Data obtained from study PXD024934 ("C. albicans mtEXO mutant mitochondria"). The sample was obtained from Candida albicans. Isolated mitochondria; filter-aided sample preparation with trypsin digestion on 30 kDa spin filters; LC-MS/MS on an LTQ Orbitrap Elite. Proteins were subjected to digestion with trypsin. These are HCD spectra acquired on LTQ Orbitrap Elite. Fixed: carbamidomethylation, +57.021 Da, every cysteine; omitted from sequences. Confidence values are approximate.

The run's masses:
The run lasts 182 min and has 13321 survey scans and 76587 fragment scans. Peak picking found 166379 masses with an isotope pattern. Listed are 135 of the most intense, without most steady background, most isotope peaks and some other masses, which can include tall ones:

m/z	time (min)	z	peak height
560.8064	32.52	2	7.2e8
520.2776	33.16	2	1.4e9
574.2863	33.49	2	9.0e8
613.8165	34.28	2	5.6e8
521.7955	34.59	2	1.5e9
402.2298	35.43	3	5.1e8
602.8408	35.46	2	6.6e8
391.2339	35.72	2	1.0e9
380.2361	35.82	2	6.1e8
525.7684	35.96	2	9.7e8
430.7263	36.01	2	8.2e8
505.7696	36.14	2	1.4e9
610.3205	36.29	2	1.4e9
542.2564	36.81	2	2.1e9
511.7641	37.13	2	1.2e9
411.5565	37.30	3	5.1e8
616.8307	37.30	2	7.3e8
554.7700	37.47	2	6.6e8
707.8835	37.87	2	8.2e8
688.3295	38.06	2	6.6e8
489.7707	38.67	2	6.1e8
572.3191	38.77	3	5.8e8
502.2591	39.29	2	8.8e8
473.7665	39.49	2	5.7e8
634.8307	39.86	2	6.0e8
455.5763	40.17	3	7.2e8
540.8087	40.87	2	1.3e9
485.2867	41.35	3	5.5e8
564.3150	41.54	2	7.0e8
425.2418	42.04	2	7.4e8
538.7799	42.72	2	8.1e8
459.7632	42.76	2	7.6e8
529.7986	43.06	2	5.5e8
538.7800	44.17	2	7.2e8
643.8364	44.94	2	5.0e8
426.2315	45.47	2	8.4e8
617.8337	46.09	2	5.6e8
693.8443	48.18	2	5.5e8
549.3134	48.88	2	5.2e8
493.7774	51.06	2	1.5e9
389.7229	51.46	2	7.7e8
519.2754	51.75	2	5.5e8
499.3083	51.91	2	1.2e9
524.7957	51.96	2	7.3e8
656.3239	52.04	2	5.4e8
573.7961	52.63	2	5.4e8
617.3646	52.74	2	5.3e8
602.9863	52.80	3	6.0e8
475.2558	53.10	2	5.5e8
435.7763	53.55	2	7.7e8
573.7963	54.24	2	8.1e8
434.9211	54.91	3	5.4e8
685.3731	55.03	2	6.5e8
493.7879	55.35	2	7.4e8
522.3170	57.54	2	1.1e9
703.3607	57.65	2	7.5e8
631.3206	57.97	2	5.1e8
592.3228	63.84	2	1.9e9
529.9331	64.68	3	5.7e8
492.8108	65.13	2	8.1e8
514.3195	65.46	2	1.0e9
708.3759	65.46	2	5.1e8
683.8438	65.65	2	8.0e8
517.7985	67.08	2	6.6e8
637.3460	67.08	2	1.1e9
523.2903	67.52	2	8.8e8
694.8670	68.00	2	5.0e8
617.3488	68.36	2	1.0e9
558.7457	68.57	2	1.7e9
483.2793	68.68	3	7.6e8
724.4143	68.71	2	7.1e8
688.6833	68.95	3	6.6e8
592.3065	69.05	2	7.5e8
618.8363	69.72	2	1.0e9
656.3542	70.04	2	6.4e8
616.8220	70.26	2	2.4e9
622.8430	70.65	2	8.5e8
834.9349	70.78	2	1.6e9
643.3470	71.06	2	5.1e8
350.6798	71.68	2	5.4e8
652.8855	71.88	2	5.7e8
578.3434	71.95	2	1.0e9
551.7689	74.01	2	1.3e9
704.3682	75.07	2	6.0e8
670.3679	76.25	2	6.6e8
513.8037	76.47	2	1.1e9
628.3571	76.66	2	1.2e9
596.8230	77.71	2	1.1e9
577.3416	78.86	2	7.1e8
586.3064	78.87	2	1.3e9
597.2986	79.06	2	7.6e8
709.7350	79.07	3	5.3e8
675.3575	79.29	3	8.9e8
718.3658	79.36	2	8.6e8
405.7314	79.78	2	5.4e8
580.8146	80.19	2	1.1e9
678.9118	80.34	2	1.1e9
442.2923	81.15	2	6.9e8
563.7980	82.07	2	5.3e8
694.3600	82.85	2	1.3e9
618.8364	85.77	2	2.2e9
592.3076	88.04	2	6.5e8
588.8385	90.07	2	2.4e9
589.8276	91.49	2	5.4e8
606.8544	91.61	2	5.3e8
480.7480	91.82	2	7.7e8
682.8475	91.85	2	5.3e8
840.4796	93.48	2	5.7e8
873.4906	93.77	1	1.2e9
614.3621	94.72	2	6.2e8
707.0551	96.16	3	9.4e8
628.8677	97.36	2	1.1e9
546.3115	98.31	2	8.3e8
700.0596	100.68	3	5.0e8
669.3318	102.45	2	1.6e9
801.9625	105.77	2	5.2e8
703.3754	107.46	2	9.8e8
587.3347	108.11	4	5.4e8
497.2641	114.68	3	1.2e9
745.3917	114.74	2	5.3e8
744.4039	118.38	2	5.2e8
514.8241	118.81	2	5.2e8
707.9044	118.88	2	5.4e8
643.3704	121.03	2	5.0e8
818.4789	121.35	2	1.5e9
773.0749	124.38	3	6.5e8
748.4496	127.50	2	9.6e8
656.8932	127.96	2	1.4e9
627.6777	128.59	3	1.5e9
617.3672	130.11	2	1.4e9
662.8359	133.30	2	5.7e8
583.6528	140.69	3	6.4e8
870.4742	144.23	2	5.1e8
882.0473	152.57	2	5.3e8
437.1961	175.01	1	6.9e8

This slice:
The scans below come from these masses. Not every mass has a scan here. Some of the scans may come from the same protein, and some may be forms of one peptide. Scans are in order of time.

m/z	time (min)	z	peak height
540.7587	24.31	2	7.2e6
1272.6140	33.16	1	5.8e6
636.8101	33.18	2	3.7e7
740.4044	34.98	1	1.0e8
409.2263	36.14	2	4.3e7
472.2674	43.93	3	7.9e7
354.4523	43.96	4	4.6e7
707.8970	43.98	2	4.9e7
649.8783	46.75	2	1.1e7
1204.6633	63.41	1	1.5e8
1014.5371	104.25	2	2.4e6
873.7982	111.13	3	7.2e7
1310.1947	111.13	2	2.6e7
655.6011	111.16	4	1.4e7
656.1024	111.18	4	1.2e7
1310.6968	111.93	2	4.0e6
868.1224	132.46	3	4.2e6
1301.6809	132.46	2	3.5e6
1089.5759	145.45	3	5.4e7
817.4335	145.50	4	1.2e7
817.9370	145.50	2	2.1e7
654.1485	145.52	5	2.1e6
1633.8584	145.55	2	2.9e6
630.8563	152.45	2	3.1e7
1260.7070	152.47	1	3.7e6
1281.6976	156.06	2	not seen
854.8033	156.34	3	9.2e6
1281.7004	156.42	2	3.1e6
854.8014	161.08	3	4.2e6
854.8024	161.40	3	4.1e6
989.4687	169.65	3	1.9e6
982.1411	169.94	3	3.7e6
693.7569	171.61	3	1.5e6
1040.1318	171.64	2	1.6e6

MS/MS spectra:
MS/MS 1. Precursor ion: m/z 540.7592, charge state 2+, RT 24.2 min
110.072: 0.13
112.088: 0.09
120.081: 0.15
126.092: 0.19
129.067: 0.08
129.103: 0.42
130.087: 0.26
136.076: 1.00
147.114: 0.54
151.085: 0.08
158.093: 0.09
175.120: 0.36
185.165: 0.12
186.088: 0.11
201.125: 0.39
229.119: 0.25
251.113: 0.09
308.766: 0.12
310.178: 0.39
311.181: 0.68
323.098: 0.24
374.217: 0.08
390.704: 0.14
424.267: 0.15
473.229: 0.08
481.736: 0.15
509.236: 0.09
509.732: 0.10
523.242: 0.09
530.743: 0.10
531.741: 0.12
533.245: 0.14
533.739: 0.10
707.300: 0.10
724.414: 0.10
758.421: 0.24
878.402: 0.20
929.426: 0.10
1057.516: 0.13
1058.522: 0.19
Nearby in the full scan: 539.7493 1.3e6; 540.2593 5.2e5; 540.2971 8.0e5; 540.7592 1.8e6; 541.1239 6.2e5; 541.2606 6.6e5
Explained peaks: 175.120 = y1 +R, 374.217 = y3 +QA, 758.421 = y7, 186.088 = b2 +GQ, 323.098 = b3 +D[Cation:Na], 707.300 = b7, 878.402 = y8-17, 158.093 = a2, 112.088 = imm R-17
First choice: GQDGVVEQAR + a sodium ion in place of a proton (+21.982 Da) (site open) (0.35)
From: Acetolactate synthase regulatory subunit (ILV6, A0A1D8PLB7), if the peptide is right

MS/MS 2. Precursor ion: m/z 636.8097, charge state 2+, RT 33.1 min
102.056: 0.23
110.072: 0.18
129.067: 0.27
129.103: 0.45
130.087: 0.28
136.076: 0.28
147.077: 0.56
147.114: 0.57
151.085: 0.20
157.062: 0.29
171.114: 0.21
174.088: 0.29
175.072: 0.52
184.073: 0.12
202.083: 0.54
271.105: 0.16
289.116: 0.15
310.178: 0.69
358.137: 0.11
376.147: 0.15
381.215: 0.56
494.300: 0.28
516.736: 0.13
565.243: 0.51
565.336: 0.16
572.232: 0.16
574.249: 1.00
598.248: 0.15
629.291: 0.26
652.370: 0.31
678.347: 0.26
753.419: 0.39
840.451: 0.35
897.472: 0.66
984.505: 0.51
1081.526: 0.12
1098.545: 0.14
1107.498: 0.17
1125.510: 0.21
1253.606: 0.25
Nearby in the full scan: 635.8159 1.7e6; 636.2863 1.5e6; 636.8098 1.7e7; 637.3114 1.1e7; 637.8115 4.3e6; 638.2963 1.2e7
Explained peaks: 147.114 = y1 +K, 310.178 = y2 +Y, 381.215 = y3 +A, 494.300 = y4 +L, 565.336 = y5 +A, 652.370 = y6 +S, 753.419 = y7 +T, 840.451 = y8 +S, 897.472 = y9 +G, 984.505 = y10 +S, 1098.545 = y11 +N, 175.072 = b2 +SS, 289.116 = b3 +N, 376.147 = b4 +S, 129.103 = y1-18, 130.087 = y1-17, 1081.526 = y11-17, 157.062 = b2-18, 271.105 = b3-18, 358.137 = b4-18, 147.077 = a2, 174.088 = int. SN-28, 184.073 = int. SN-18, 202.083 = int. SN, 136.076 = imm Y
First choice: SSNSGSTSALAYK (0.99)
From: Acetolactate synthase regulatory subunit (ILV6, A0A1D8PLB7)

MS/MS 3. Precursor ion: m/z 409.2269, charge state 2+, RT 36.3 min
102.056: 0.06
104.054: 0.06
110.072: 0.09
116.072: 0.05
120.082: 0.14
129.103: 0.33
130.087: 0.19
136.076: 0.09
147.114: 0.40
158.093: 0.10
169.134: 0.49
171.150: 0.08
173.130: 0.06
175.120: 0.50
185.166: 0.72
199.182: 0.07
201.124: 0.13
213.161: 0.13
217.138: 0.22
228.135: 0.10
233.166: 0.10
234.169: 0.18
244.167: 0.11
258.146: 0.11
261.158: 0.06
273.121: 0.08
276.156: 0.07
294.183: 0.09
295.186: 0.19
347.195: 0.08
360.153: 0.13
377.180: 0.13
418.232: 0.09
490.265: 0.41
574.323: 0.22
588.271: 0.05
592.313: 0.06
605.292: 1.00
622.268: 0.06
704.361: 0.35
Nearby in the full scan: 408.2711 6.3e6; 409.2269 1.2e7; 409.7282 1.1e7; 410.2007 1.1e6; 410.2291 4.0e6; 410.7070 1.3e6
Explained peaks: 175.120 = y1 +R, 377.180 = y3 +SD, 490.265 = y4 +I, 605.292 = y5 +D, 704.361 = y6 +V, 213.161 = b2 +IV, 158.093 = y1-17, 273.121 = y2-17, 360.153 = y3-17, 588.271 = y5-17, 185.166 = a2, 173.130 = int. IS-28, 201.124 = int. IS
First choice: IVDISDR (0.99)
From: Acetolactate synthase regulatory subunit (ILV6, A0A1D8PLB7)

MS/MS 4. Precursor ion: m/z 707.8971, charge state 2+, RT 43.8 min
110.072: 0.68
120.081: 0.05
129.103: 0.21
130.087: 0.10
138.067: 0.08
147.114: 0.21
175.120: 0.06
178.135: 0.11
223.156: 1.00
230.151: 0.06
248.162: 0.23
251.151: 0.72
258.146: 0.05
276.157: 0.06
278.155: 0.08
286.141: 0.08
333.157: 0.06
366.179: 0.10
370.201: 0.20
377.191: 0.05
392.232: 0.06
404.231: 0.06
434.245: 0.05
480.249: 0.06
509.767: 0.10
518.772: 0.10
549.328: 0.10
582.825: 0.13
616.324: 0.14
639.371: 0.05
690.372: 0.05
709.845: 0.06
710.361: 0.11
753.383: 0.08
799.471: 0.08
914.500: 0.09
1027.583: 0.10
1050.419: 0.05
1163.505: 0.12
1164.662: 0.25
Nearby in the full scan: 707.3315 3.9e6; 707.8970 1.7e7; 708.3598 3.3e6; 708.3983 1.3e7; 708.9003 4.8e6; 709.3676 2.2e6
Explained peaks: 147.114 = y1 +K, 248.162 = y2 +T, 549.328 = y5 +STL, 799.471 = y7 +HI, 914.500 = y8 +D, 1027.583 = y9 +L, 582.825 = y10(2+) +H, 639.371 = y11(2+) +I, 251.151 = b2 +HI, 616.324 = b5 +HLD, 753.383 = b6 +H, 377.191 = b6(2+), 129.103 = y1-18, 130.087 = y1-17, 230.151 = y2-18, 370.201 = b3-18, 518.772 = b9-18(2+), 223.156 = a2, 366.179 = int. HLD, 110.072 = imm H
First choice: HIHLDHISTLTK (0.99)
From: Acetolactate synthase regulatory subunit (ILV6, A0A1D8PLB7)

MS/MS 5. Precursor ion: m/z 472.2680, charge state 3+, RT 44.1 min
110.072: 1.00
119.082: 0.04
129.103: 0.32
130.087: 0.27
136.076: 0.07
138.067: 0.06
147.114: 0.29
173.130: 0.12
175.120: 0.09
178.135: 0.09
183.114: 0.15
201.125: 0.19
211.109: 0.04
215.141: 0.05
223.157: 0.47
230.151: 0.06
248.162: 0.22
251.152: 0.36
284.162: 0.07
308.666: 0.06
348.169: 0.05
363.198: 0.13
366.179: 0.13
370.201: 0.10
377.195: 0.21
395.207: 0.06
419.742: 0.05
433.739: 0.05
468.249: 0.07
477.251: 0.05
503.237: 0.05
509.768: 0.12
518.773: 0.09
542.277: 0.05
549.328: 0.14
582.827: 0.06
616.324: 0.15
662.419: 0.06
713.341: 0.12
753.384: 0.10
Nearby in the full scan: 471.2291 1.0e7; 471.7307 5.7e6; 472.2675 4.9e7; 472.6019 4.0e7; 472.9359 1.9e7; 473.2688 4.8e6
The same neutral mass as scan 4, in a different charge state and at about the same time. The peaks in common include scan 4's b2, b5, b6, b6(2+), y1, y2, y5 and y10(2+).
Explained peaks: 147.114 = y1 +K, 248.162 = y2 +T, 549.328 = y5 +STL, 662.419 = y6 +I, 582.827 = y10(2+), 251.152 = b2 +HI, 616.324 = b5 +HLD, 308.666 = b5(2+), 753.384 = b6 +H, 377.195 = b6(2+), 433.739 = b7(2+) +I, 477.251 = b8(2+) +S, 129.103 = y1-18, 130.087 = y1-17, 230.151 = y2-18, 370.201 = b3-18, 468.249 = b8-18(2+), 518.773 = b9-18(2+), 223.157 = a2, 173.130 = int. IS-28, 183.114 = int. IS-18, 201.125 = int. IS, 215.141 = int. TL, 366.179 = int. HLD, 503.237 = int. HLDH, 110.072 = imm H
First choice: HIHLDHISTLTK (0.99)
From: Acetolactate synthase regulatory subunit (ILV6, A0A1D8PLB7)

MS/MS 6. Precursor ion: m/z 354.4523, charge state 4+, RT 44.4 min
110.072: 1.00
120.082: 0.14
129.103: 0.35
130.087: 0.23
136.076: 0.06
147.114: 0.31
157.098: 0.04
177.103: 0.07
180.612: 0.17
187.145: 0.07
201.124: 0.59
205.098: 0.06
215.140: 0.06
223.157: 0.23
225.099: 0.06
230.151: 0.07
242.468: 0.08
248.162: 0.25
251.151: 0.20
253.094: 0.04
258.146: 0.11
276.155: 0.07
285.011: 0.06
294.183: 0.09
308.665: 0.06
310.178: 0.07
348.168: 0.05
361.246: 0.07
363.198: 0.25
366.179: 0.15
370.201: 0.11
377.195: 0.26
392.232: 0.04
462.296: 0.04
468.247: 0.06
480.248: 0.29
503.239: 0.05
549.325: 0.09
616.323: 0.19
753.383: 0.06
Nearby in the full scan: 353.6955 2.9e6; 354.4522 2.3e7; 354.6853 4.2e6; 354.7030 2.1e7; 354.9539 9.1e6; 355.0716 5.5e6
The same neutral mass as scan 4, in a different charge state. Recurring here: that scan's b2, b5, b6, b6(2+), y1, y2 and y5.
Explained peaks: 147.114 = y1 +K, 248.162 = y2 +T, 361.246 = y3 +L, 462.296 = y4 +T, 549.325 = y5 +S, 251.151 = b2 +HI, 616.323 = b5 +HLD, 308.665 = b5(2+), 753.383 = b6 +H, 377.195 = b6(2+), 129.103 = y1-18, 130.087 = y1-17, 230.151 = y2-18, 370.201 = b3-18, 468.247 = b8-18(2+), 223.157 = a2, 187.145 = int. TL-28, 201.124 = int. IS, 215.140 = int. TL, 225.099 = int. DH-28, 253.094 = int. DH, 366.179 = int. HLD, 503.239 = int. HLDH, 110.072 = imm H
First choice: HIHLDHISTLTK (0.99)
From: Acetolactate synthase regulatory subunit (ILV6, A0A1D8PLB7)

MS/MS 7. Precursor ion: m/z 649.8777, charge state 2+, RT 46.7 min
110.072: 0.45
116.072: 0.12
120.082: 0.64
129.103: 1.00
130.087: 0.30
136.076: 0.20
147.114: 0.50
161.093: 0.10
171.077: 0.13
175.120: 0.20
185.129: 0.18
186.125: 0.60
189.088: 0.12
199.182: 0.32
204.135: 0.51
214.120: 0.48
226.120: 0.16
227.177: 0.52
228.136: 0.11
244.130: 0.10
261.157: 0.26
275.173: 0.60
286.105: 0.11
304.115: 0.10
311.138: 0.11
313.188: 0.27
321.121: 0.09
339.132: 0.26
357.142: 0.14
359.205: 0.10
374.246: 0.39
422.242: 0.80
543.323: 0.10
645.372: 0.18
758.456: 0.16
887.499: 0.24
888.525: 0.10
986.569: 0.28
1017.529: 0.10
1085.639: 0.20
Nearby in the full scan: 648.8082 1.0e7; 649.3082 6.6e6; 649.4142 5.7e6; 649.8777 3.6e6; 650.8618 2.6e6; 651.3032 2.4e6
Explained peaks: 175.120 = y1 +R, 359.205 = y3 +PS, 645.372 = y6 +SAK, 758.456 = y7 +L, 887.499 = y8 +E, 986.569 = y9 +V, 1085.639 = y10 +V, 543.323 = y10(2+), 214.120 = b2 +NV, 313.188 = b3 +V, 186.125 = a2
First choice: NVVVELSAKPSR (0.99)
From: Acetolactate synthase regulatory subunit (ILV6, A0A1D8PLB7)

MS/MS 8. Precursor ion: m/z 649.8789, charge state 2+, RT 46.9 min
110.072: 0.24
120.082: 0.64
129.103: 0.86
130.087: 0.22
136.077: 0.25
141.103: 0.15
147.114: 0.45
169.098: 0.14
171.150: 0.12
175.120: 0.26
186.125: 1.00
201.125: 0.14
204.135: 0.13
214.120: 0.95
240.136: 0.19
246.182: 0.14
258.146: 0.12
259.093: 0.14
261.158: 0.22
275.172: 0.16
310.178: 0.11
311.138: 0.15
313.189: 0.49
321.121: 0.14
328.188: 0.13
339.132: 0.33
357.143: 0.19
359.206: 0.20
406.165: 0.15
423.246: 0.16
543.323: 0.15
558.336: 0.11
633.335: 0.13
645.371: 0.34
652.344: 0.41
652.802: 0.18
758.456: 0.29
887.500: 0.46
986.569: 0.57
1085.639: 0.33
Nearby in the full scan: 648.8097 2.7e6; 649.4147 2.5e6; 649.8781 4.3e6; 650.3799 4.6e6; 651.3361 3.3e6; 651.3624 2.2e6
Same precursor as scan 7 and at about the same time. Recurring here: that scan's y1, y3, y6, y7, y8, y9, y10 and y10(2+).
Explained peaks: 175.120 = y1 +R, 359.206 = y3 +PS, 558.336 = y5 +AK, 645.371 = y6 +S, 758.456 = y7 +L, 887.500 = y8 +E, 986.569 = y9 +V, 1085.639 = y10 +V, 543.323 = y10(2+), 214.120 = b2 +NV, 313.189 = b3 +V, 186.125 = a2, 201.125 = int. LS, 310.178 = int. VVE-18, 328.188 = int. VVE
First choice: NVVVELSAKPSR (0.99)
From: Acetolactate synthase regulatory subunit (ILV6, A0A1D8PLB7)

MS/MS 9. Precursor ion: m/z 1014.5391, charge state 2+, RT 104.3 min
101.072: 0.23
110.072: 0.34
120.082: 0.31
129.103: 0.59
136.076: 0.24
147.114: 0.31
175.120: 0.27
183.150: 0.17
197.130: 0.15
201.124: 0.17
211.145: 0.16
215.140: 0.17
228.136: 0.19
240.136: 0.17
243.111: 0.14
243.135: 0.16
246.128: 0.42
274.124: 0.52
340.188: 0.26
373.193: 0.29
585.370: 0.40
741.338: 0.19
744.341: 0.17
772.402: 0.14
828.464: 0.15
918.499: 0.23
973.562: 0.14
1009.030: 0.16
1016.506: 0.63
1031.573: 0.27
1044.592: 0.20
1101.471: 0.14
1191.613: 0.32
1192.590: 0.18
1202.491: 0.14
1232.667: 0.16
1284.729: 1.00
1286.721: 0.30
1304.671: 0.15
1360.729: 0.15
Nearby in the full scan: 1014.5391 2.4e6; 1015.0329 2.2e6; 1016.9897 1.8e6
Explained peaks: 175.120 = y1 +R, 918.499 = y10, 1031.573 = y11 +L, 1284.729 = y14 +PGV, 274.124 = b2 +CL, 373.193 = b3 +V, 744.341 = b6 +QNE, 246.128 = a2, 101.072 = imm Q
First choice: CLVQNEPGVLSGVSGTLAAR (0.85)
From: Acetolactate synthase regulatory subunit (ILV6, A0A1D8PLB7)

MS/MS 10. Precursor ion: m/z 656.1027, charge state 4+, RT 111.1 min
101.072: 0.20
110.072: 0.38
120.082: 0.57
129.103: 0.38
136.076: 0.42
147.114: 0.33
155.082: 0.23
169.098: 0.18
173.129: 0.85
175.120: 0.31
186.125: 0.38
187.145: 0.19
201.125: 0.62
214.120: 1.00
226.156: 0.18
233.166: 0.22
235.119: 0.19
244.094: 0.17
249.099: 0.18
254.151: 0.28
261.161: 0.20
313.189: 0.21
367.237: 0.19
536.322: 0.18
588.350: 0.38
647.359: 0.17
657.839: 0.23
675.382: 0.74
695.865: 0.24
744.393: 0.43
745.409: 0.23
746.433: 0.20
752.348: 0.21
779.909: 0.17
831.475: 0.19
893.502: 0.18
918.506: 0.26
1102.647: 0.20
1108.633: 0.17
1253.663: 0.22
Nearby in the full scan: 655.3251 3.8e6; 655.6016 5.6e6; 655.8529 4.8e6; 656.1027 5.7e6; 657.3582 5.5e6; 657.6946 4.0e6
Explained peaks: 175.120 = y1 +R, 588.350 = y6, 675.382 = y7 +S, 831.475 = y9 +GV, 918.506 = y10 +S, 752.348 = b6, 249.099 = b2-17, 101.072 = a1, 254.151 = int. PGV, 367.237 = int. PGVL, 110.072 = imm H
First choice: QHVLNCLVQNEPGVLSGVSGTLAAR via the M+2 peak (0.85)
From: Acetolactate synthase regulatory subunit (ILV6, A0A1D8PLB7)

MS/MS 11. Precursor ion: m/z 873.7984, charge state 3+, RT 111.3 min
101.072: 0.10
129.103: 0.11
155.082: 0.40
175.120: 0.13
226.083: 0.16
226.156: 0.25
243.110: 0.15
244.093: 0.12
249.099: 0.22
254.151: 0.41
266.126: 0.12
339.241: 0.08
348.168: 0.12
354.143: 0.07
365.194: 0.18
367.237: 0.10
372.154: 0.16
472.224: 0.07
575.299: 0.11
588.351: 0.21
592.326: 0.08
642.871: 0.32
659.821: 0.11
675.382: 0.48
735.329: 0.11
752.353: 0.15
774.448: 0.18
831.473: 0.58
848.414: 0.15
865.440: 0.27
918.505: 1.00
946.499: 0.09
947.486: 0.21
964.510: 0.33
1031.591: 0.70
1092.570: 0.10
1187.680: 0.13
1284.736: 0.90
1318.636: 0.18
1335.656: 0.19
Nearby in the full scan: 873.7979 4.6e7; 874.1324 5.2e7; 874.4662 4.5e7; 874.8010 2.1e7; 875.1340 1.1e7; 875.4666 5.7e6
Compared with scan 9, the neutral mass is about 591.31 Da heavier. Shared peaks include that scan's y1, y10, y11 and y14. Shifted by that mass: scan 9's b2 to 865.440 (b7 here), b3 to 964.510 (b8 here), b6 to 1335.656 (b11 here).
Explained peaks: 175.120 = y1 +R, 588.351 = y6, 675.382 = y7 +S, 774.448 = y8 +V, 831.473 = y9 +G, 918.505 = y10 +S, 1031.591 = y11 +L, 1187.680 = y13 +GV, 1284.736 = y14 +P, 642.871 = y14(2+), 266.126 = b2 +QH, 365.194 = b3 +V, 592.326 = b5 +LN, 752.353 = b6 +C, 865.440 = b7 +L, 964.510 = b8 +V, 1092.570 = b9 +Q, 1335.656 = b11 +NE, 249.099 = b2-17, 348.168 = b3-17, 575.299 = b5-17, 735.329 = b6-17, 848.414 = b7-17, 946.499 = b8-18, 947.486 = b8-17, 1318.636 = b11-17, 659.821 = b11-17(2+), 101.072 = a1, 155.082 = int. PG, 226.083 = int. NE-18, 243.110 = int. QN, 244.093 = int. NE, 254.151 = int. PGV, 354.143 = int. QNE-18, 367.237 = int. PGVL, 372.154 = int. QNE
First choice: QHVLNCLVQNEPGVLSGVSGTLAAR (0.99)
From: Acetolactate synthase regulatory subunit (ILV6, A0A1D8PLB7)

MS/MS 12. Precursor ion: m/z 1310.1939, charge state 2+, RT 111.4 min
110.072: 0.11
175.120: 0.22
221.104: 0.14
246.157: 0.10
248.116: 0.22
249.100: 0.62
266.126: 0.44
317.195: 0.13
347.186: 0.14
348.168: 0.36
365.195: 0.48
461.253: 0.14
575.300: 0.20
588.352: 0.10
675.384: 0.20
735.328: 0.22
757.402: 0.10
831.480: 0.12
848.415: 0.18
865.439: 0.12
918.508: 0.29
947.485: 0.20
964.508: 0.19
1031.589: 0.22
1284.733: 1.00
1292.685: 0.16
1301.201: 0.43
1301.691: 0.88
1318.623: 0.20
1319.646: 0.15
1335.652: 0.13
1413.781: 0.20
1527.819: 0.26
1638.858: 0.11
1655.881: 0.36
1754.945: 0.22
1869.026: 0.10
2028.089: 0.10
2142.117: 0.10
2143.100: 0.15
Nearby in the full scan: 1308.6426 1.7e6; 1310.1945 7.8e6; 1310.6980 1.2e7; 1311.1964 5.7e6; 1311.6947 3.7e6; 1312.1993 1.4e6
Same neutral mass as scan 11, at another charge and at about the same time. The peaks in common include scan 11's b11, y1, y6, y7, y9, y10, y11 and y14.
Explained peaks: 175.120 = y1 +R, 246.157 = y2 +A, 317.195 = y3 +A, 588.352 = y6 +GTL, 675.384 = y7 +S, 831.480 = y9 +GV, 918.508 = y10 +S, 1031.589 = y11 +L, 1284.733 = y14 +PGV, 1413.781 = y15 +E, 1527.819 = y16 +N, 1655.881 = y17 +Q, 1754.945 = y18 +V, 2028.089 = y20 +CL, 2142.117 = y21 +N, 266.126 = b2 +QH, 365.195 = b3 +V, 865.439 = b7, 964.508 = b8 +V, 1335.652 = b11 +QNE, 1638.858 = y17-17, 248.116 = b2-18, 249.100 = b2-17, 347.186 = b3-18, 348.168 = b3-17, 461.253 = b4-17, 575.300 = b5-17, 735.328 = b6-17, 848.415 = b7-17, 947.485 = b8-17, 1318.623 = b11-17, 1301.201 = precursor-18(2+), 1301.691 = precursor-17(2+), 110.072 = imm H
First choice: QHVLNCLVQNEPGVLSGVSGTLAAR (0.99)
From: Acetolactate synthase regulatory subunit (ILV6, A0A1D8PLB7)

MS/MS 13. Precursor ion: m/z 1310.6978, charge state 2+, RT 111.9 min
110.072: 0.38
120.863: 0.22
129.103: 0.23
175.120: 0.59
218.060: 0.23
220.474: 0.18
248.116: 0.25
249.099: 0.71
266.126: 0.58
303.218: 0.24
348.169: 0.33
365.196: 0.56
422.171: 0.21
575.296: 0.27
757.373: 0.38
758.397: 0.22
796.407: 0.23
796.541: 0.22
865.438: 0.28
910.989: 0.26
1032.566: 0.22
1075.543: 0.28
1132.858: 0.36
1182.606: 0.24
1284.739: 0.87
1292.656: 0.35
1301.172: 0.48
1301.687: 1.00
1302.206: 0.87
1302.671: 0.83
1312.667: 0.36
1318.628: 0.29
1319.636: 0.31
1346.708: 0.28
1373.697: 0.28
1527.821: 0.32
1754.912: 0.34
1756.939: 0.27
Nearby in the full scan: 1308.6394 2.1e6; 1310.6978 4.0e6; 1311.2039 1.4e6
Explained peaks: 175.120 = y1 +R, 1284.739 = y14, 1527.821 = y16 +NE, 266.126 = b2 +QH, 365.196 = b3 +V, 865.438 = b7, 248.116 = b2-18, 249.099 = b2-17, 348.169 = b3-17, 575.296 = b5-17, 1075.543 = b9-17, 1318.628 = b11-17, 1301.687 = precursor-17(2+), 110.072 = imm H, 1319.636 = b11-17 isotope
First choice: QHVLNCLVQNEPGVLSGVSGTLAAR via the M+1 peak (0.90)
From: Acetolactate synthase regulatory subunit (ILV6, A0A1D8PLB7)

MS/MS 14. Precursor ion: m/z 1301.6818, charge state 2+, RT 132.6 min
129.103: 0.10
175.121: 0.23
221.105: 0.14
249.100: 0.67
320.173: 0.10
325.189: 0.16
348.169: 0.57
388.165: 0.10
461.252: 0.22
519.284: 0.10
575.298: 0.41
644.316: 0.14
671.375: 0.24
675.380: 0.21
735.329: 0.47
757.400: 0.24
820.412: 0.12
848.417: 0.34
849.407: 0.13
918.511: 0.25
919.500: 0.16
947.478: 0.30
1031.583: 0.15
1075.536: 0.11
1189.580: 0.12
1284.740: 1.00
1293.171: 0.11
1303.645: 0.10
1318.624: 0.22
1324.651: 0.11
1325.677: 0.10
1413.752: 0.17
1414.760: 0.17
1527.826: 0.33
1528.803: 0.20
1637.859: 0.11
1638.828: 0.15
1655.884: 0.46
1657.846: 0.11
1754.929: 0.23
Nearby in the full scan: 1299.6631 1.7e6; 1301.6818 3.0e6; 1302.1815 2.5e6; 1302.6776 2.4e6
Relative to scan 12, the neutral mass is about 17.02 Da lighter. Recurring here: scan 12's y7, y10, y11, y14, y15, y16, y17 and y18. Shifted by that mass: scan 12's b2 to 249.100, b3 to 348.169, b7 to 848.417, b8 to 947.478, b11 to 1318.624.
Explained peaks: 175.121 = y1 +R, 675.380 = y7, 918.511 = y10 +SGV, 1031.583 = y11 +L, 1284.740 = y14 +PGV, 1413.752 = y15 +E, 1527.826 = y16 +N, 1655.884 = y17 +Q, 1754.929 = y18 +V, 249.100 = b2 +[Gln->pyro-Glu]-QH, 348.169 = b3 +V, 461.252 = b4 +L, 575.298 = b5 +N, 735.329 = b6 +C, 848.417 = b7 +L, 947.478 = b8 +V, 1075.536 = b9 +Q, 1189.580 = b10 +N, 1318.624 = b11 +E, 1637.859 = y17-18, 1638.828 = y17-17, 221.105 = a2, 320.173 = a3, 1293.171 = precursor-17(2+), 388.165 = int. LNC, 1414.760 = y15 isotope
First choice: [Gln->pyro-Glu]-QHVLNCLVQNEPGVLSGVSGTLAAR (0.99)
From: Acetolactate synthase regulatory subunit (ILV6, A0A1D8PLB7)

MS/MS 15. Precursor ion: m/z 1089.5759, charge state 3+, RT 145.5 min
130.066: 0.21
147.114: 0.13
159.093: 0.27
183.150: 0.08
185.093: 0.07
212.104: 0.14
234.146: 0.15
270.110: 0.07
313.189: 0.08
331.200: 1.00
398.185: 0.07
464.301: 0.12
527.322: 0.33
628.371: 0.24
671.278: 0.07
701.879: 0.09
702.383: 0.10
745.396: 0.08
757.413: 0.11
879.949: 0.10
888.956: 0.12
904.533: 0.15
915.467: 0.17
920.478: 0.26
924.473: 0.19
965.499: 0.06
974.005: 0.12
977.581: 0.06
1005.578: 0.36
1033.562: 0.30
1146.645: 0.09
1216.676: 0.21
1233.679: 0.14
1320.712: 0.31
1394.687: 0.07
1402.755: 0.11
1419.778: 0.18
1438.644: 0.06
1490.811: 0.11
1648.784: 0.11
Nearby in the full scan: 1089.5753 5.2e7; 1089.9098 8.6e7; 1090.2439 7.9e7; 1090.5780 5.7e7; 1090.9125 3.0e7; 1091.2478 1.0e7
Explained peaks: 147.114 = y1 +K, 234.146 = y2 +S, 331.200 = y3 +P, 527.322 = y5 +PV, 628.371 = y6 +T, 757.413 = y7 +E, 920.478 = y8 +Y, 1033.562 = y9 +L, 1146.645 = y10 +I, 1233.679 = y11 +S, 1320.712 = y12 +S, 1419.778 = y13 +V, 1490.811 = y14 +A, 464.301 = b4, 904.533 = b8, 1005.578 = b9 +T, 1216.676 = b11 +PN, 1402.755 = b12 +W, 701.879 = b12(2+), 745.396 = b13(2+) +S, 888.956 = b16(2+) +ADT, 924.473 = b17(2+) +A, 974.005 = b18(2+) +V, 313.189 = y3-18, 879.949 = b16-18(2+), 915.467 = b17-18(2+), 965.499 = b18-17(2+), 977.581 = a9, 185.093 = int. PS, 212.104 = int. PN, 398.185 = int. PNW, 671.278 = int. PNWSAD, 159.093 = imm W, 702.383 = b12(2+) isotope
First choice: RPPLPTLETPNWSADTAVSSILYETPVPSK (0.99)
From: Acetolactate synthase regulatory subunit (ILV6, A0A1D8PLB7)

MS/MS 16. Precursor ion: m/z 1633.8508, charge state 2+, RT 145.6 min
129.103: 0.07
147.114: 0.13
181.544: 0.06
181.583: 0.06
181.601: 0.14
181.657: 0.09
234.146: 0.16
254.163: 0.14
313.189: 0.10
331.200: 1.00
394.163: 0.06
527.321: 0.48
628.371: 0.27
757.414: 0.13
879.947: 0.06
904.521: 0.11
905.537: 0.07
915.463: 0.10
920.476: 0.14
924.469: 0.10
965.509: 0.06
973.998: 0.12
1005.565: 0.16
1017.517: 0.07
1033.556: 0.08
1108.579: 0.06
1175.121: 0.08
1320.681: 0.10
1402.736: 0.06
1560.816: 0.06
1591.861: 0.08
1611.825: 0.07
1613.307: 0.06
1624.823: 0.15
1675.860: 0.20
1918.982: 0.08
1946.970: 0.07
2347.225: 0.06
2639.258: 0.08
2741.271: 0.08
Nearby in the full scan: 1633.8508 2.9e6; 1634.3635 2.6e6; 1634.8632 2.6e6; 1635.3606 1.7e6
The same neutral mass as scan 15, in a different charge state and at about the same time. The peaks in common include scan 15's y1, y2, y3, y5, y6, y7, y8 and y9.
Explained peaks: 147.114 = y1 +K, 234.146 = y2 +S, 331.200 = y3 +P, 527.321 = y5 +PV, 628.371 = y6 +T, 757.414 = y7 +E, 920.476 = y8 +Y, 1033.556 = y9 +L, 1320.681 = y12 +SSI, 1591.861 = y15 +TAV, 254.163 = b2 +RP, 904.521 = b8, 1005.565 = b9 +T, 1402.736 = b12 +PNW, 1560.816 = b14 +SA, 1675.860 = b15 +D, 924.469 = b17(2+) +TA, 1946.970 = b18 +V, 973.998 = b18(2+), 1017.517 = b19(2+) +S, 2347.225 = b22 +SIL, 129.103 = y1-18, 313.189 = y3-18, 879.947 = b16-18(2+), 915.463 = b17-18(2+), 1108.579 = b21-18(2+), 1624.823 = precursor-18(2+), 394.163 = int. YET
First choice: RPPLPTLETPNWSADTAVSSILYETPVPSK (0.90)
From: Acetolactate synthase regulatory subunit (ILV6, A0A1D8PLB7)

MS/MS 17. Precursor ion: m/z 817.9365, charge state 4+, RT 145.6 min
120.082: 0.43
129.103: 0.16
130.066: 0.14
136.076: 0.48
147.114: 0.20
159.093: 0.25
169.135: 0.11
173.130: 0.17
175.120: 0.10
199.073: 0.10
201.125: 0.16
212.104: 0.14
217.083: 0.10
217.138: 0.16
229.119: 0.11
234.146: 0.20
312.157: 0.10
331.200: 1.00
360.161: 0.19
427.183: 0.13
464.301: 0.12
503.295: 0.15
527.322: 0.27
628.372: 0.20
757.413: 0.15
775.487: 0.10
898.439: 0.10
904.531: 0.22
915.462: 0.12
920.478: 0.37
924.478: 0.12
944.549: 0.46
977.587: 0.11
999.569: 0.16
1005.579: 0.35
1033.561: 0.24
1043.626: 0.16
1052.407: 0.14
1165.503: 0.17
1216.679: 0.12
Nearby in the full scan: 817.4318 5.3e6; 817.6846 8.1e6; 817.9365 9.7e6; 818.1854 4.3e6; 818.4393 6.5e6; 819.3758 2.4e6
Explained peaks: 147.114 = y1 +K, 234.146 = y2 +S, 331.200 = y3 +P, 527.322 = y5 +PV, 628.372 = y6 +T, 757.413 = y7 +E, 920.478 = y8 +Y, 1033.561 = y9 +L, 464.301 = b4, 775.487 = b7 +PTL, 904.531 = b8 +E, 1005.579 = b9 +T, 503.295 = b9(2+), 1216.679 = b11 +PN, 924.478 = b17(2+), 129.103 = y1-18, 915.462 = b17-18(2+), 977.587 = a9, 173.130 = int. SI-28, 199.073 = int. DT-18, 201.125 = int. SI, 212.104 = int. PN, 217.083 = int. DT, 136.076 = imm Y, 159.093 = imm W
First choice: RPPLPTLETPNWSADTAVSSILYETPVPSK via the M+2 peak (0.90)
From: Acetolactate synthase regulatory subunit (ILV6, A0A1D8PLB7)

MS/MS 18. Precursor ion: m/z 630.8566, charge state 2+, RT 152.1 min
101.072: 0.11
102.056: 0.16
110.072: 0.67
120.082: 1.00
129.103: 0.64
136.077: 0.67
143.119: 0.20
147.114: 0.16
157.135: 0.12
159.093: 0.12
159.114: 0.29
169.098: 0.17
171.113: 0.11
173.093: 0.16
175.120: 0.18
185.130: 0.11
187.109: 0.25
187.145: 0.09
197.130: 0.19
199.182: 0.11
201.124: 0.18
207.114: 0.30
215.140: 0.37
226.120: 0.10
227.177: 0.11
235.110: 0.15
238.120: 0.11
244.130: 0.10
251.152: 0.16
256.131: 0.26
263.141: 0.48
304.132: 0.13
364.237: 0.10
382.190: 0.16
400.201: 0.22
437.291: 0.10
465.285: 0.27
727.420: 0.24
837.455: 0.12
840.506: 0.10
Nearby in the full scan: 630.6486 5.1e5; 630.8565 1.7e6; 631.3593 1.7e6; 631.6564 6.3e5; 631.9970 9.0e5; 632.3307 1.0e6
Explained peaks: 263.141 = y2 +PF, 400.201 = y3 +H, 727.420 = y6 +TLL, 840.506 = y7 +I, 187.109 = b2 +VS, 382.190 = y3-18, 169.098 = b2-18, 256.131 = b3-18, 159.114 = a2, 364.237 = int. LLH, 465.285 = int. TLLH, 110.072 = imm H, 120.082 = imm F
First choice: VSSFITLLHPF (0.99)
From: Acetolactate synthase regulatory subunit (ILV6, A0A1D8PLB7)

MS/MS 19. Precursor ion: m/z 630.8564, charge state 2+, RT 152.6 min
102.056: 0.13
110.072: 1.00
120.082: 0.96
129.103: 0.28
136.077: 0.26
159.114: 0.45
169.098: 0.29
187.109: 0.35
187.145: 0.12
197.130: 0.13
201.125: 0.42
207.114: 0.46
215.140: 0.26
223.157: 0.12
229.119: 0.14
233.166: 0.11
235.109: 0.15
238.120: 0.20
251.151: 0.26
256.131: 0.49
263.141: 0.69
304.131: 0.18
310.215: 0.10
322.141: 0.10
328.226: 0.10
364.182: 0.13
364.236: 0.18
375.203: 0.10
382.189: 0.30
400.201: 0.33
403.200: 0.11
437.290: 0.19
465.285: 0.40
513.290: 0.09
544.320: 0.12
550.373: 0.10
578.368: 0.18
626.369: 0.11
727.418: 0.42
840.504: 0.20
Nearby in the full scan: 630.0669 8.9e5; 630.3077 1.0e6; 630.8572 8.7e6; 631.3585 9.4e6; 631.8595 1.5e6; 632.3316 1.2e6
The same precursor as scan 18. Shared peaks include that scan's b2, y2, y3, y6 and y7.
Explained peaks: 263.141 = y2 +PF, 400.201 = y3 +H, 513.290 = y4 +L, 626.369 = y5 +L, 727.418 = y6 +T, 840.504 = y7 +I, 187.109 = b2 +VS, 382.189 = y3-18, 169.098 = b2-18, 256.131 = b3-18, 403.200 = b4-18, 159.114 = a2, 187.145 = int. IT-28, 197.130 = int. IT-18, 207.114 = int. SF-28, 215.140 = int. IT, 223.157 = int. LH-28, 235.109 = int. SF, 251.151 = int. LH, 304.131 = int. SSF-18, 310.215 = int. ITL-18, 322.141 = int. SSF, 328.226 = int. ITL, 364.236 = int. LLH, 465.285 = int. TLLH, 110.072 = imm H, 120.082 = imm F
First choice: VSSFITLLHPF (0.99)
From: Acetolactate synthase regulatory subunit (ILV6, A0A1D8PLB7)

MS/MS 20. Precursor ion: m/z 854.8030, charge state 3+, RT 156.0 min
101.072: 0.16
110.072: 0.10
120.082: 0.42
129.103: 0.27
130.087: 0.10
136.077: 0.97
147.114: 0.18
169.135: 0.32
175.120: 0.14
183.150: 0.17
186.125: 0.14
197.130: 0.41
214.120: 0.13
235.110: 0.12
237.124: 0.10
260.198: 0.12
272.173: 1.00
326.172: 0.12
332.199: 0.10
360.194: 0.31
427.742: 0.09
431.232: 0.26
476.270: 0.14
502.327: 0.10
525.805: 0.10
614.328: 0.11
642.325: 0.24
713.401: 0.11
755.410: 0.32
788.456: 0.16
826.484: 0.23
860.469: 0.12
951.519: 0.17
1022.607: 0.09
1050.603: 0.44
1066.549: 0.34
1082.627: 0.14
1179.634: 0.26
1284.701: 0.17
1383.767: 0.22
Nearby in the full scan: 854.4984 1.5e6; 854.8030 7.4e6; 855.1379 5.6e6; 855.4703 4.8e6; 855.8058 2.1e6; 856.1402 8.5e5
Explained peaks: 147.114 = y1 +K, 260.198 = y2 +I, 502.327 = y4 +EI, 788.456 = y7 +TNA, 1066.549 = y9 +DY, 1179.634 = y10 +L, 642.325 = b5, 755.410 = b6 +L, 427.742 = b7(2+) +V, 476.270 = b8(2+) +P, 1050.603 = b9 +V, 525.805 = b9(2+), 1284.701 = b11 +YA, 1383.767 = b12 +V, 129.103 = y1-18, 130.087 = y1-17, 614.328 = a5, 1022.607 = a9, 169.135 = int. VP-28, 197.130 = int. VP, 235.110 = int. YA, 360.194 = int. PVY, 431.232 = int. PVYA, 101.072 = imm Q, 136.077 = imm Y
First choice: RQIEDLVPVYAVLDYTNAEIIK (0.99)
From: Acetolactate synthase regulatory subunit (ILV6, A0A1D8PLB7)

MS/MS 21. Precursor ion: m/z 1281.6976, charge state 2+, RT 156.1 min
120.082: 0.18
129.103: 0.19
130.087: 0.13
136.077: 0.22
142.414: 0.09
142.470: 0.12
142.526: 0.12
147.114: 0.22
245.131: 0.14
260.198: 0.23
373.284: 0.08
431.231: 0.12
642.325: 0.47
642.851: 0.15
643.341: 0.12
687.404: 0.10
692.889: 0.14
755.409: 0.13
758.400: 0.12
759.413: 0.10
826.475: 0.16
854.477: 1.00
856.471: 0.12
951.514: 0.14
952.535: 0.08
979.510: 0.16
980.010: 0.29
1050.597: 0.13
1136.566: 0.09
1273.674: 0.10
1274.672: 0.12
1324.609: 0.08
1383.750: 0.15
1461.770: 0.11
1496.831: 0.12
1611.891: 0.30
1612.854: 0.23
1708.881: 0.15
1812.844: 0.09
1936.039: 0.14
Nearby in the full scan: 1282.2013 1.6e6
The same neutral mass as scan 20, at another charge and at about the same time. Recurring here: scan 20's b5, b6, b9, b12, y1 and y2.
Explained peaks: 147.114 = y1 +K, 260.198 = y2 +I, 373.284 = y3 +I, 687.404 = y6 +NAE, 642.325 = b5, 755.409 = b6 +L, 854.477 = b7 +V, 951.514 = b8 +P, 1050.597 = b9 +V, 642.851 = b11(2+) +YA, 1383.750 = b12 +V, 1496.831 = b13 +L, 1611.891 = b14 +D, 129.103 = y1-18, 130.087 = y1-17, 952.535 = y17-17(2+), 431.231 = int. PVYA, 136.077 = imm Y
First choice: RQIEDLVPVYAVLDYTNAEIIK (0.99)
From: Acetolactate synthase regulatory subunit (ILV6, A0A1D8PLB7)

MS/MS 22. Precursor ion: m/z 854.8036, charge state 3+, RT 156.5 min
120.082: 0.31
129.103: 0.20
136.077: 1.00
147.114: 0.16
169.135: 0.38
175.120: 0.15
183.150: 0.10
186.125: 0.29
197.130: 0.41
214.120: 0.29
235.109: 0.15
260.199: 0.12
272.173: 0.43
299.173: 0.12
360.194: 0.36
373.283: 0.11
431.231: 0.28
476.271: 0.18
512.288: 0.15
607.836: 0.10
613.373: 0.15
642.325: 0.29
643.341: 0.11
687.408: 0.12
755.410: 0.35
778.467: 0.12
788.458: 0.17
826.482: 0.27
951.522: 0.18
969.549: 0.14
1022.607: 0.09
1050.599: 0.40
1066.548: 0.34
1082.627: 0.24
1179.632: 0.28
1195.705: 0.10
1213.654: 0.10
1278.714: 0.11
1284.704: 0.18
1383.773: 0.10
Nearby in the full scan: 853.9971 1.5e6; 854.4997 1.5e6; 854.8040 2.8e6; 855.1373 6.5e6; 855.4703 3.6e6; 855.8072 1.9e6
Same precursor as scan 20. The peaks in common include scan 20's b9, b11, b12, y1, y2, y7, y9 and y10.
Explained peaks: 147.114 = y1 +K, 260.199 = y2 +I, 373.283 = y3 +I, 687.408 = y6 +NAE, 788.458 = y7 +T, 1066.548 = y9 +DY, 1179.632 = y10 +L, 1278.714 = y11 +V, 642.325 = b5, 755.410 = b6 +L, 476.271 = b8(2+) +VP, 1050.599 = b9 +V, 1284.704 = b11 +YA, 1383.773 = b12 +V, 129.103 = y1-18, 1022.607 = a9, 169.135 = int. VP-28, 197.130 = int. VP, 235.109 = int. YA, 360.194 = int. PVY, 431.231 = int. PVYA, 136.077 = imm Y
First choice: RQIEDLVPVYAVLDYTNAEIIK (0.99)
From: Acetolactate synthase regulatory subunit (ILV6, A0A1D8PLB7)

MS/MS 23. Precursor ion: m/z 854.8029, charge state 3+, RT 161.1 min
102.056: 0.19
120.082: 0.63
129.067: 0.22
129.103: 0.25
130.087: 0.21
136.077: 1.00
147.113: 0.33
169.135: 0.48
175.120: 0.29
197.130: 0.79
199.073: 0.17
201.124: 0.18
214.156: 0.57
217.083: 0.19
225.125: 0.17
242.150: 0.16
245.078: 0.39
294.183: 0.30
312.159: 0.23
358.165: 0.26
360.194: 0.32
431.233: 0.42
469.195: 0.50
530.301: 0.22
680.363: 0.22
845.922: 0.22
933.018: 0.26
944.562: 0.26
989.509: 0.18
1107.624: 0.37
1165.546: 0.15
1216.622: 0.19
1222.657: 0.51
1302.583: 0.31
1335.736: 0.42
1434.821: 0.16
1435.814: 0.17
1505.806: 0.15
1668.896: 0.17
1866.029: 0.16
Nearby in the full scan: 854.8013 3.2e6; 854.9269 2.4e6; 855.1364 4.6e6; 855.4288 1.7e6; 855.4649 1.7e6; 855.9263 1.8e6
Explained peaks: 175.120 = y1 +R, 944.562 = y8, 1107.624 = y9 +Y, 1222.657 = y10 +D, 1335.736 = y11 +L, 1434.821 = y12 +V, 1505.806 = y13 +A, 1668.896 = y14 +Y, 933.018 = y16(2+) +PV, 242.150 = b2 +QI, 225.125 = b2-17, 469.195 = b4-17, 680.363 = b6-18, 214.156 = a2, 169.135 = int. VP-28, 197.130 = int. VP, 217.083 = int. ED-28, 245.078 = int. ED, 358.165 = int. IED, 360.194 = int. PVY, 431.233 = int. PVYA, 530.301 = int. PVYAV, 102.056 = imm E, 136.077 = imm Y, 1435.814 = y12 isotope
First choice: QIEDLVPVYAVLDYTNAEIIKR (0.90)
From: Acetolactate synthase regulatory subunit (ILV6, A0A1D8PLB7)

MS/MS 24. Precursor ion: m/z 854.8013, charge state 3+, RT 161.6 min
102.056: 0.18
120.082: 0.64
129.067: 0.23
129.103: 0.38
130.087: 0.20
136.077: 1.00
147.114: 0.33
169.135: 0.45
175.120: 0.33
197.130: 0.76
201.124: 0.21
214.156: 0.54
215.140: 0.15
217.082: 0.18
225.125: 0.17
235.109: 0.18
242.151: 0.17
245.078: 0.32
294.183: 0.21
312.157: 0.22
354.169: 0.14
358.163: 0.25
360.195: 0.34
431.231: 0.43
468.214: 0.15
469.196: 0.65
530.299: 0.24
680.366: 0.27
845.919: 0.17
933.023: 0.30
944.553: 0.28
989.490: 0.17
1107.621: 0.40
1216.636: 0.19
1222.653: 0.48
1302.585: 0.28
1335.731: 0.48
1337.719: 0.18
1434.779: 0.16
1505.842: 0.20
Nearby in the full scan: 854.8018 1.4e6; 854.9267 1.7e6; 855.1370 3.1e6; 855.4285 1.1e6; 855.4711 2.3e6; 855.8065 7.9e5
The same precursor as scan 23. The peaks in common include scan 23's b2, y1, y8, y9, y10, y11 and y16(2+).
Explained peaks: 175.120 = y1 +R, 944.553 = y8, 1107.621 = y9 +Y, 1222.653 = y10 +D, 1335.731 = y11 +L, 1505.842 = y13 +AV, 933.023 = y16(2+) +PVY, 242.151 = b2 +QI, 225.125 = b2-17, 354.169 = b3-17, 468.214 = b4-18, 469.196 = b4-17, 680.366 = b6-18, 214.156 = a2, 169.135 = int. VP-28, 197.130 = int. VP, 217.082 = int. ED-28, 235.109 = int. YA, 245.078 = int. ED, 358.163 = int. IED, 360.195 = int. PVY, 431.231 = int. PVYA, 530.299 = int. PVYAV, 102.056 = imm E, 136.077 = imm Y
First choice: QIEDLVPVYAVLDYTNAEIIKR (0.90)
From: Acetolactate synthase regulatory subunit (ILV6, A0A1D8PLB7)

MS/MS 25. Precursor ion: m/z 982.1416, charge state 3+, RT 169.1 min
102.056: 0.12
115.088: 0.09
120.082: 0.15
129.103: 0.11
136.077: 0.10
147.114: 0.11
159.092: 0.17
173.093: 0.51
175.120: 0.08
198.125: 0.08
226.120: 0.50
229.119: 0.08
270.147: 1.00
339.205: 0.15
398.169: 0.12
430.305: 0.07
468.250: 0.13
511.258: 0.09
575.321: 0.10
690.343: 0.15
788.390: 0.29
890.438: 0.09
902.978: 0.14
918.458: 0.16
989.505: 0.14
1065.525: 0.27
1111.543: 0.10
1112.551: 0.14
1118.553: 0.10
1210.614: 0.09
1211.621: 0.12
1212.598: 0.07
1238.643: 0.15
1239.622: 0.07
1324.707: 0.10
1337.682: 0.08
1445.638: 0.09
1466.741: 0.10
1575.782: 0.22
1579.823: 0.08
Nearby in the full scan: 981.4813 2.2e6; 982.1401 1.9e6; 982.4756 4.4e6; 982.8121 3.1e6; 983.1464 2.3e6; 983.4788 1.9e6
Explained peaks: 173.093 = y2 +PG, 270.147 = y3 +P, 890.438 = b8, 989.505 = b9 +V, 1118.553 = b10 +E, 1445.638 = b13-18, 339.205 = int. QLP, 102.056 = imm E, 120.082 = imm F
First choice: TPLNSFTEVEEESIDAADIVDASQLPPG (0.60)
From: Acetolactate synthase regulatory subunit (ILV6, A0A1D8PLB7), if the peptide is right

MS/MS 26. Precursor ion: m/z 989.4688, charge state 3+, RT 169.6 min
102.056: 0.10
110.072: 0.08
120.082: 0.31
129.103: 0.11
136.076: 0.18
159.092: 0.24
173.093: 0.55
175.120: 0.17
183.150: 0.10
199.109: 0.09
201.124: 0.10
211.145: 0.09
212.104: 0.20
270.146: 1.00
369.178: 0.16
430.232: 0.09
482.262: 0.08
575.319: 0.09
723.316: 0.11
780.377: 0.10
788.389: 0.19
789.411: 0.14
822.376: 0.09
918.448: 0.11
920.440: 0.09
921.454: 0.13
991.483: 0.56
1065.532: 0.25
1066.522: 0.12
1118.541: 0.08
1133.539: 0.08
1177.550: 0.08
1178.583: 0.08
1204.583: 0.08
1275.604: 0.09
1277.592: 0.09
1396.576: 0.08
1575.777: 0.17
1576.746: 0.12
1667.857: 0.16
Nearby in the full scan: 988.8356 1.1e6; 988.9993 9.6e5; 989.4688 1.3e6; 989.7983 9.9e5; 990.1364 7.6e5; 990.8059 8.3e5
Explained peaks: 173.093 = y2 +PG, 270.146 = y3 +P, 1133.539 = y11, 1204.583 = y12 +A, 199.109 = b2 +TP, 1118.541 = b10, 1576.746 = b14, 102.056 = imm E, 120.082 = imm F
First choice: TPLNSFTEVEEESIDAADIVDASQLPPG + a sodium ion in place of a proton (+21.982 Da) (site open) (0.40)
From: Acetolactate synthase regulatory subunit (ILV6, A0A1D8PLB7), if the peptide is right

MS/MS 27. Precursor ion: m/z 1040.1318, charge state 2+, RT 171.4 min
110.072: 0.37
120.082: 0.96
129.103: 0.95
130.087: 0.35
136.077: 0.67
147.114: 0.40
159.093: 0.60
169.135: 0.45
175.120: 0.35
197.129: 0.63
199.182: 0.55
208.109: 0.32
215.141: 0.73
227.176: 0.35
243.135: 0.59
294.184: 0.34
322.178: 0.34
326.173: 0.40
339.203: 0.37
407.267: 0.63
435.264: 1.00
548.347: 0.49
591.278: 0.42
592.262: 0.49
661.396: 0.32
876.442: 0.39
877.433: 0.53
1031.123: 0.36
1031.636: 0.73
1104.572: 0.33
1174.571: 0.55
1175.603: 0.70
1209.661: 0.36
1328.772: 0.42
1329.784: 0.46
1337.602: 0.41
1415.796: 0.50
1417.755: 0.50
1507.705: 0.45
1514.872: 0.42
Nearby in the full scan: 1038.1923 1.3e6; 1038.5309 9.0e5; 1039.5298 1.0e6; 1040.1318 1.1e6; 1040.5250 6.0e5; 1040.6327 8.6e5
Explained peaks: 147.114 = y1 +K, 661.396 = y6, 1328.772 = y13, 1415.796 = y14 +S, 1514.872 = y15 +V, 339.203 = b3 +QPI, 129.103 = y1-18, 130.087 = y1-17, 208.109 = b2-18, 322.178 = b3-17, 435.264 = b4-17, 548.347 = b5-17, 1031.123 = precursor-18(2+), 1329.784 = y13 isotope
First choice: QPIILVSPATTALLSLSNIK (0.90)
From: Cdc73p (CDC73, A0A1D8PCW7)

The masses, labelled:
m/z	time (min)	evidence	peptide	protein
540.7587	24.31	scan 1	GQDGVVEQAR with a sodium ion in place of a proton (+21.982 Da) (unlocalised) (only a guess)	ILV6, if the peptide is right
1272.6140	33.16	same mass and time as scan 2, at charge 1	SSNSGSTSALAYK	ILV6
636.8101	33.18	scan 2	SSNSGSTSALAYK	ILV6
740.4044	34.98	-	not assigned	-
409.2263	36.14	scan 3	IVDISDR	ILV6
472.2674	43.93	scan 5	HIHLDHISTLTK	ILV6
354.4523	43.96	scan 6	HIHLDHISTLTK	ILV6
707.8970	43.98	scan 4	HIHLDHISTLTK	ILV6
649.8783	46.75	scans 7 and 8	NVVVELSAKPSR	ILV6
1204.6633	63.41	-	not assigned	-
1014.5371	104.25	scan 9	CLVQNEPGVLSGVSGTLAAR	ILV6
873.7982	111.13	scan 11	QHVLNCLVQNEPGVLSGVSGTLAAR	ILV6
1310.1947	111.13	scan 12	QHVLNCLVQNEPGVLSGVSGTLAAR	ILV6
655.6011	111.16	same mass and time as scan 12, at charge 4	QHVLNCLVQNEPGVLSGVSGTLAAR	ILV6
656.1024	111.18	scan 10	QHVLNCLVQNEPGVLSGVSGTLAAR via the M+2 peak	ILV6
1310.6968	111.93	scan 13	QHVLNCLVQNEPGVLSGVSGTLAAR via the M+1 peak	ILV6
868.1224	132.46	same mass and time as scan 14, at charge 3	[Gln->pyro-Glu]-QHVLNCLVQNEPGVLSGVSGTLAAR	ILV6
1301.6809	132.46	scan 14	[Gln->pyro-Glu]-QHVLNCLVQNEPGVLSGVSGTLAAR	ILV6
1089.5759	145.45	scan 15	RPPLPTLETPNWSADTAVSSILYETPVPSK	ILV6
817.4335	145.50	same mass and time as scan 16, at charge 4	RPPLPTLETPNWSADTAVSSILYETPVPSK	ILV6
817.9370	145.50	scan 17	RPPLPTLETPNWSADTAVSSILYETPVPSK via the M+2 peak	ILV6
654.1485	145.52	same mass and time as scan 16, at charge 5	RPPLPTLETPNWSADTAVSSILYETPVPSK	ILV6
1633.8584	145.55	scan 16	RPPLPTLETPNWSADTAVSSILYETPVPSK	ILV6
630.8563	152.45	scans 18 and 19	VSSFITLLHPF	ILV6
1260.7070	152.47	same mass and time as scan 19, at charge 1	VSSFITLLHPF	ILV6
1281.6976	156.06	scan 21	RQIEDLVPVYAVLDYTNAEIIK	ILV6
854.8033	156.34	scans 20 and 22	RQIEDLVPVYAVLDYTNAEIIK	ILV6
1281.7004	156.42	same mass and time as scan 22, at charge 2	RQIEDLVPVYAVLDYTNAEIIK	ILV6
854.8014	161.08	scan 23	QIEDLVPVYAVLDYTNAEIIKR	ILV6
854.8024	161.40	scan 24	QIEDLVPVYAVLDYTNAEIIKR	ILV6
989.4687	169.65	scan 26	TPLNSFTEVEEESIDAADIVDASQLPPG and a sodium ion in place of a proton (+21.982 Da), position not fixed by the fragments (only a guess)	ILV6, if the peptide is right
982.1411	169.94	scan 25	TPLNSFTEVEEESIDAADIVDASQLPPG (uncertain)	ILV6, if the peptide is right
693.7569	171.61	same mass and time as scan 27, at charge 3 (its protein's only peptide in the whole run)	QPIILVSPATTALLSLSNIK	CDC73 (rests on one peptide)
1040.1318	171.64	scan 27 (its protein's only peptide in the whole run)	QPIILVSPATTALLSLSNIK	CDC73 (rests on one peptide)

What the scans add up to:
- Scans 2, 3, 4, 5, 6, 7, 8, 9, 10, 11, 12, 13, 14, 15, 16, 17, 18, 19, 20, 21, 22, 23 and 24: 10 peptides of Acetolactate synthase regulatory subunit (ILV6, A0A1D8PLB7). These scans cover residues 20-32, 40-69, 74-98, 134-156, 213-224 and 230-259 of its 302 residues. Scans 1, 25 and 26 may belong here too.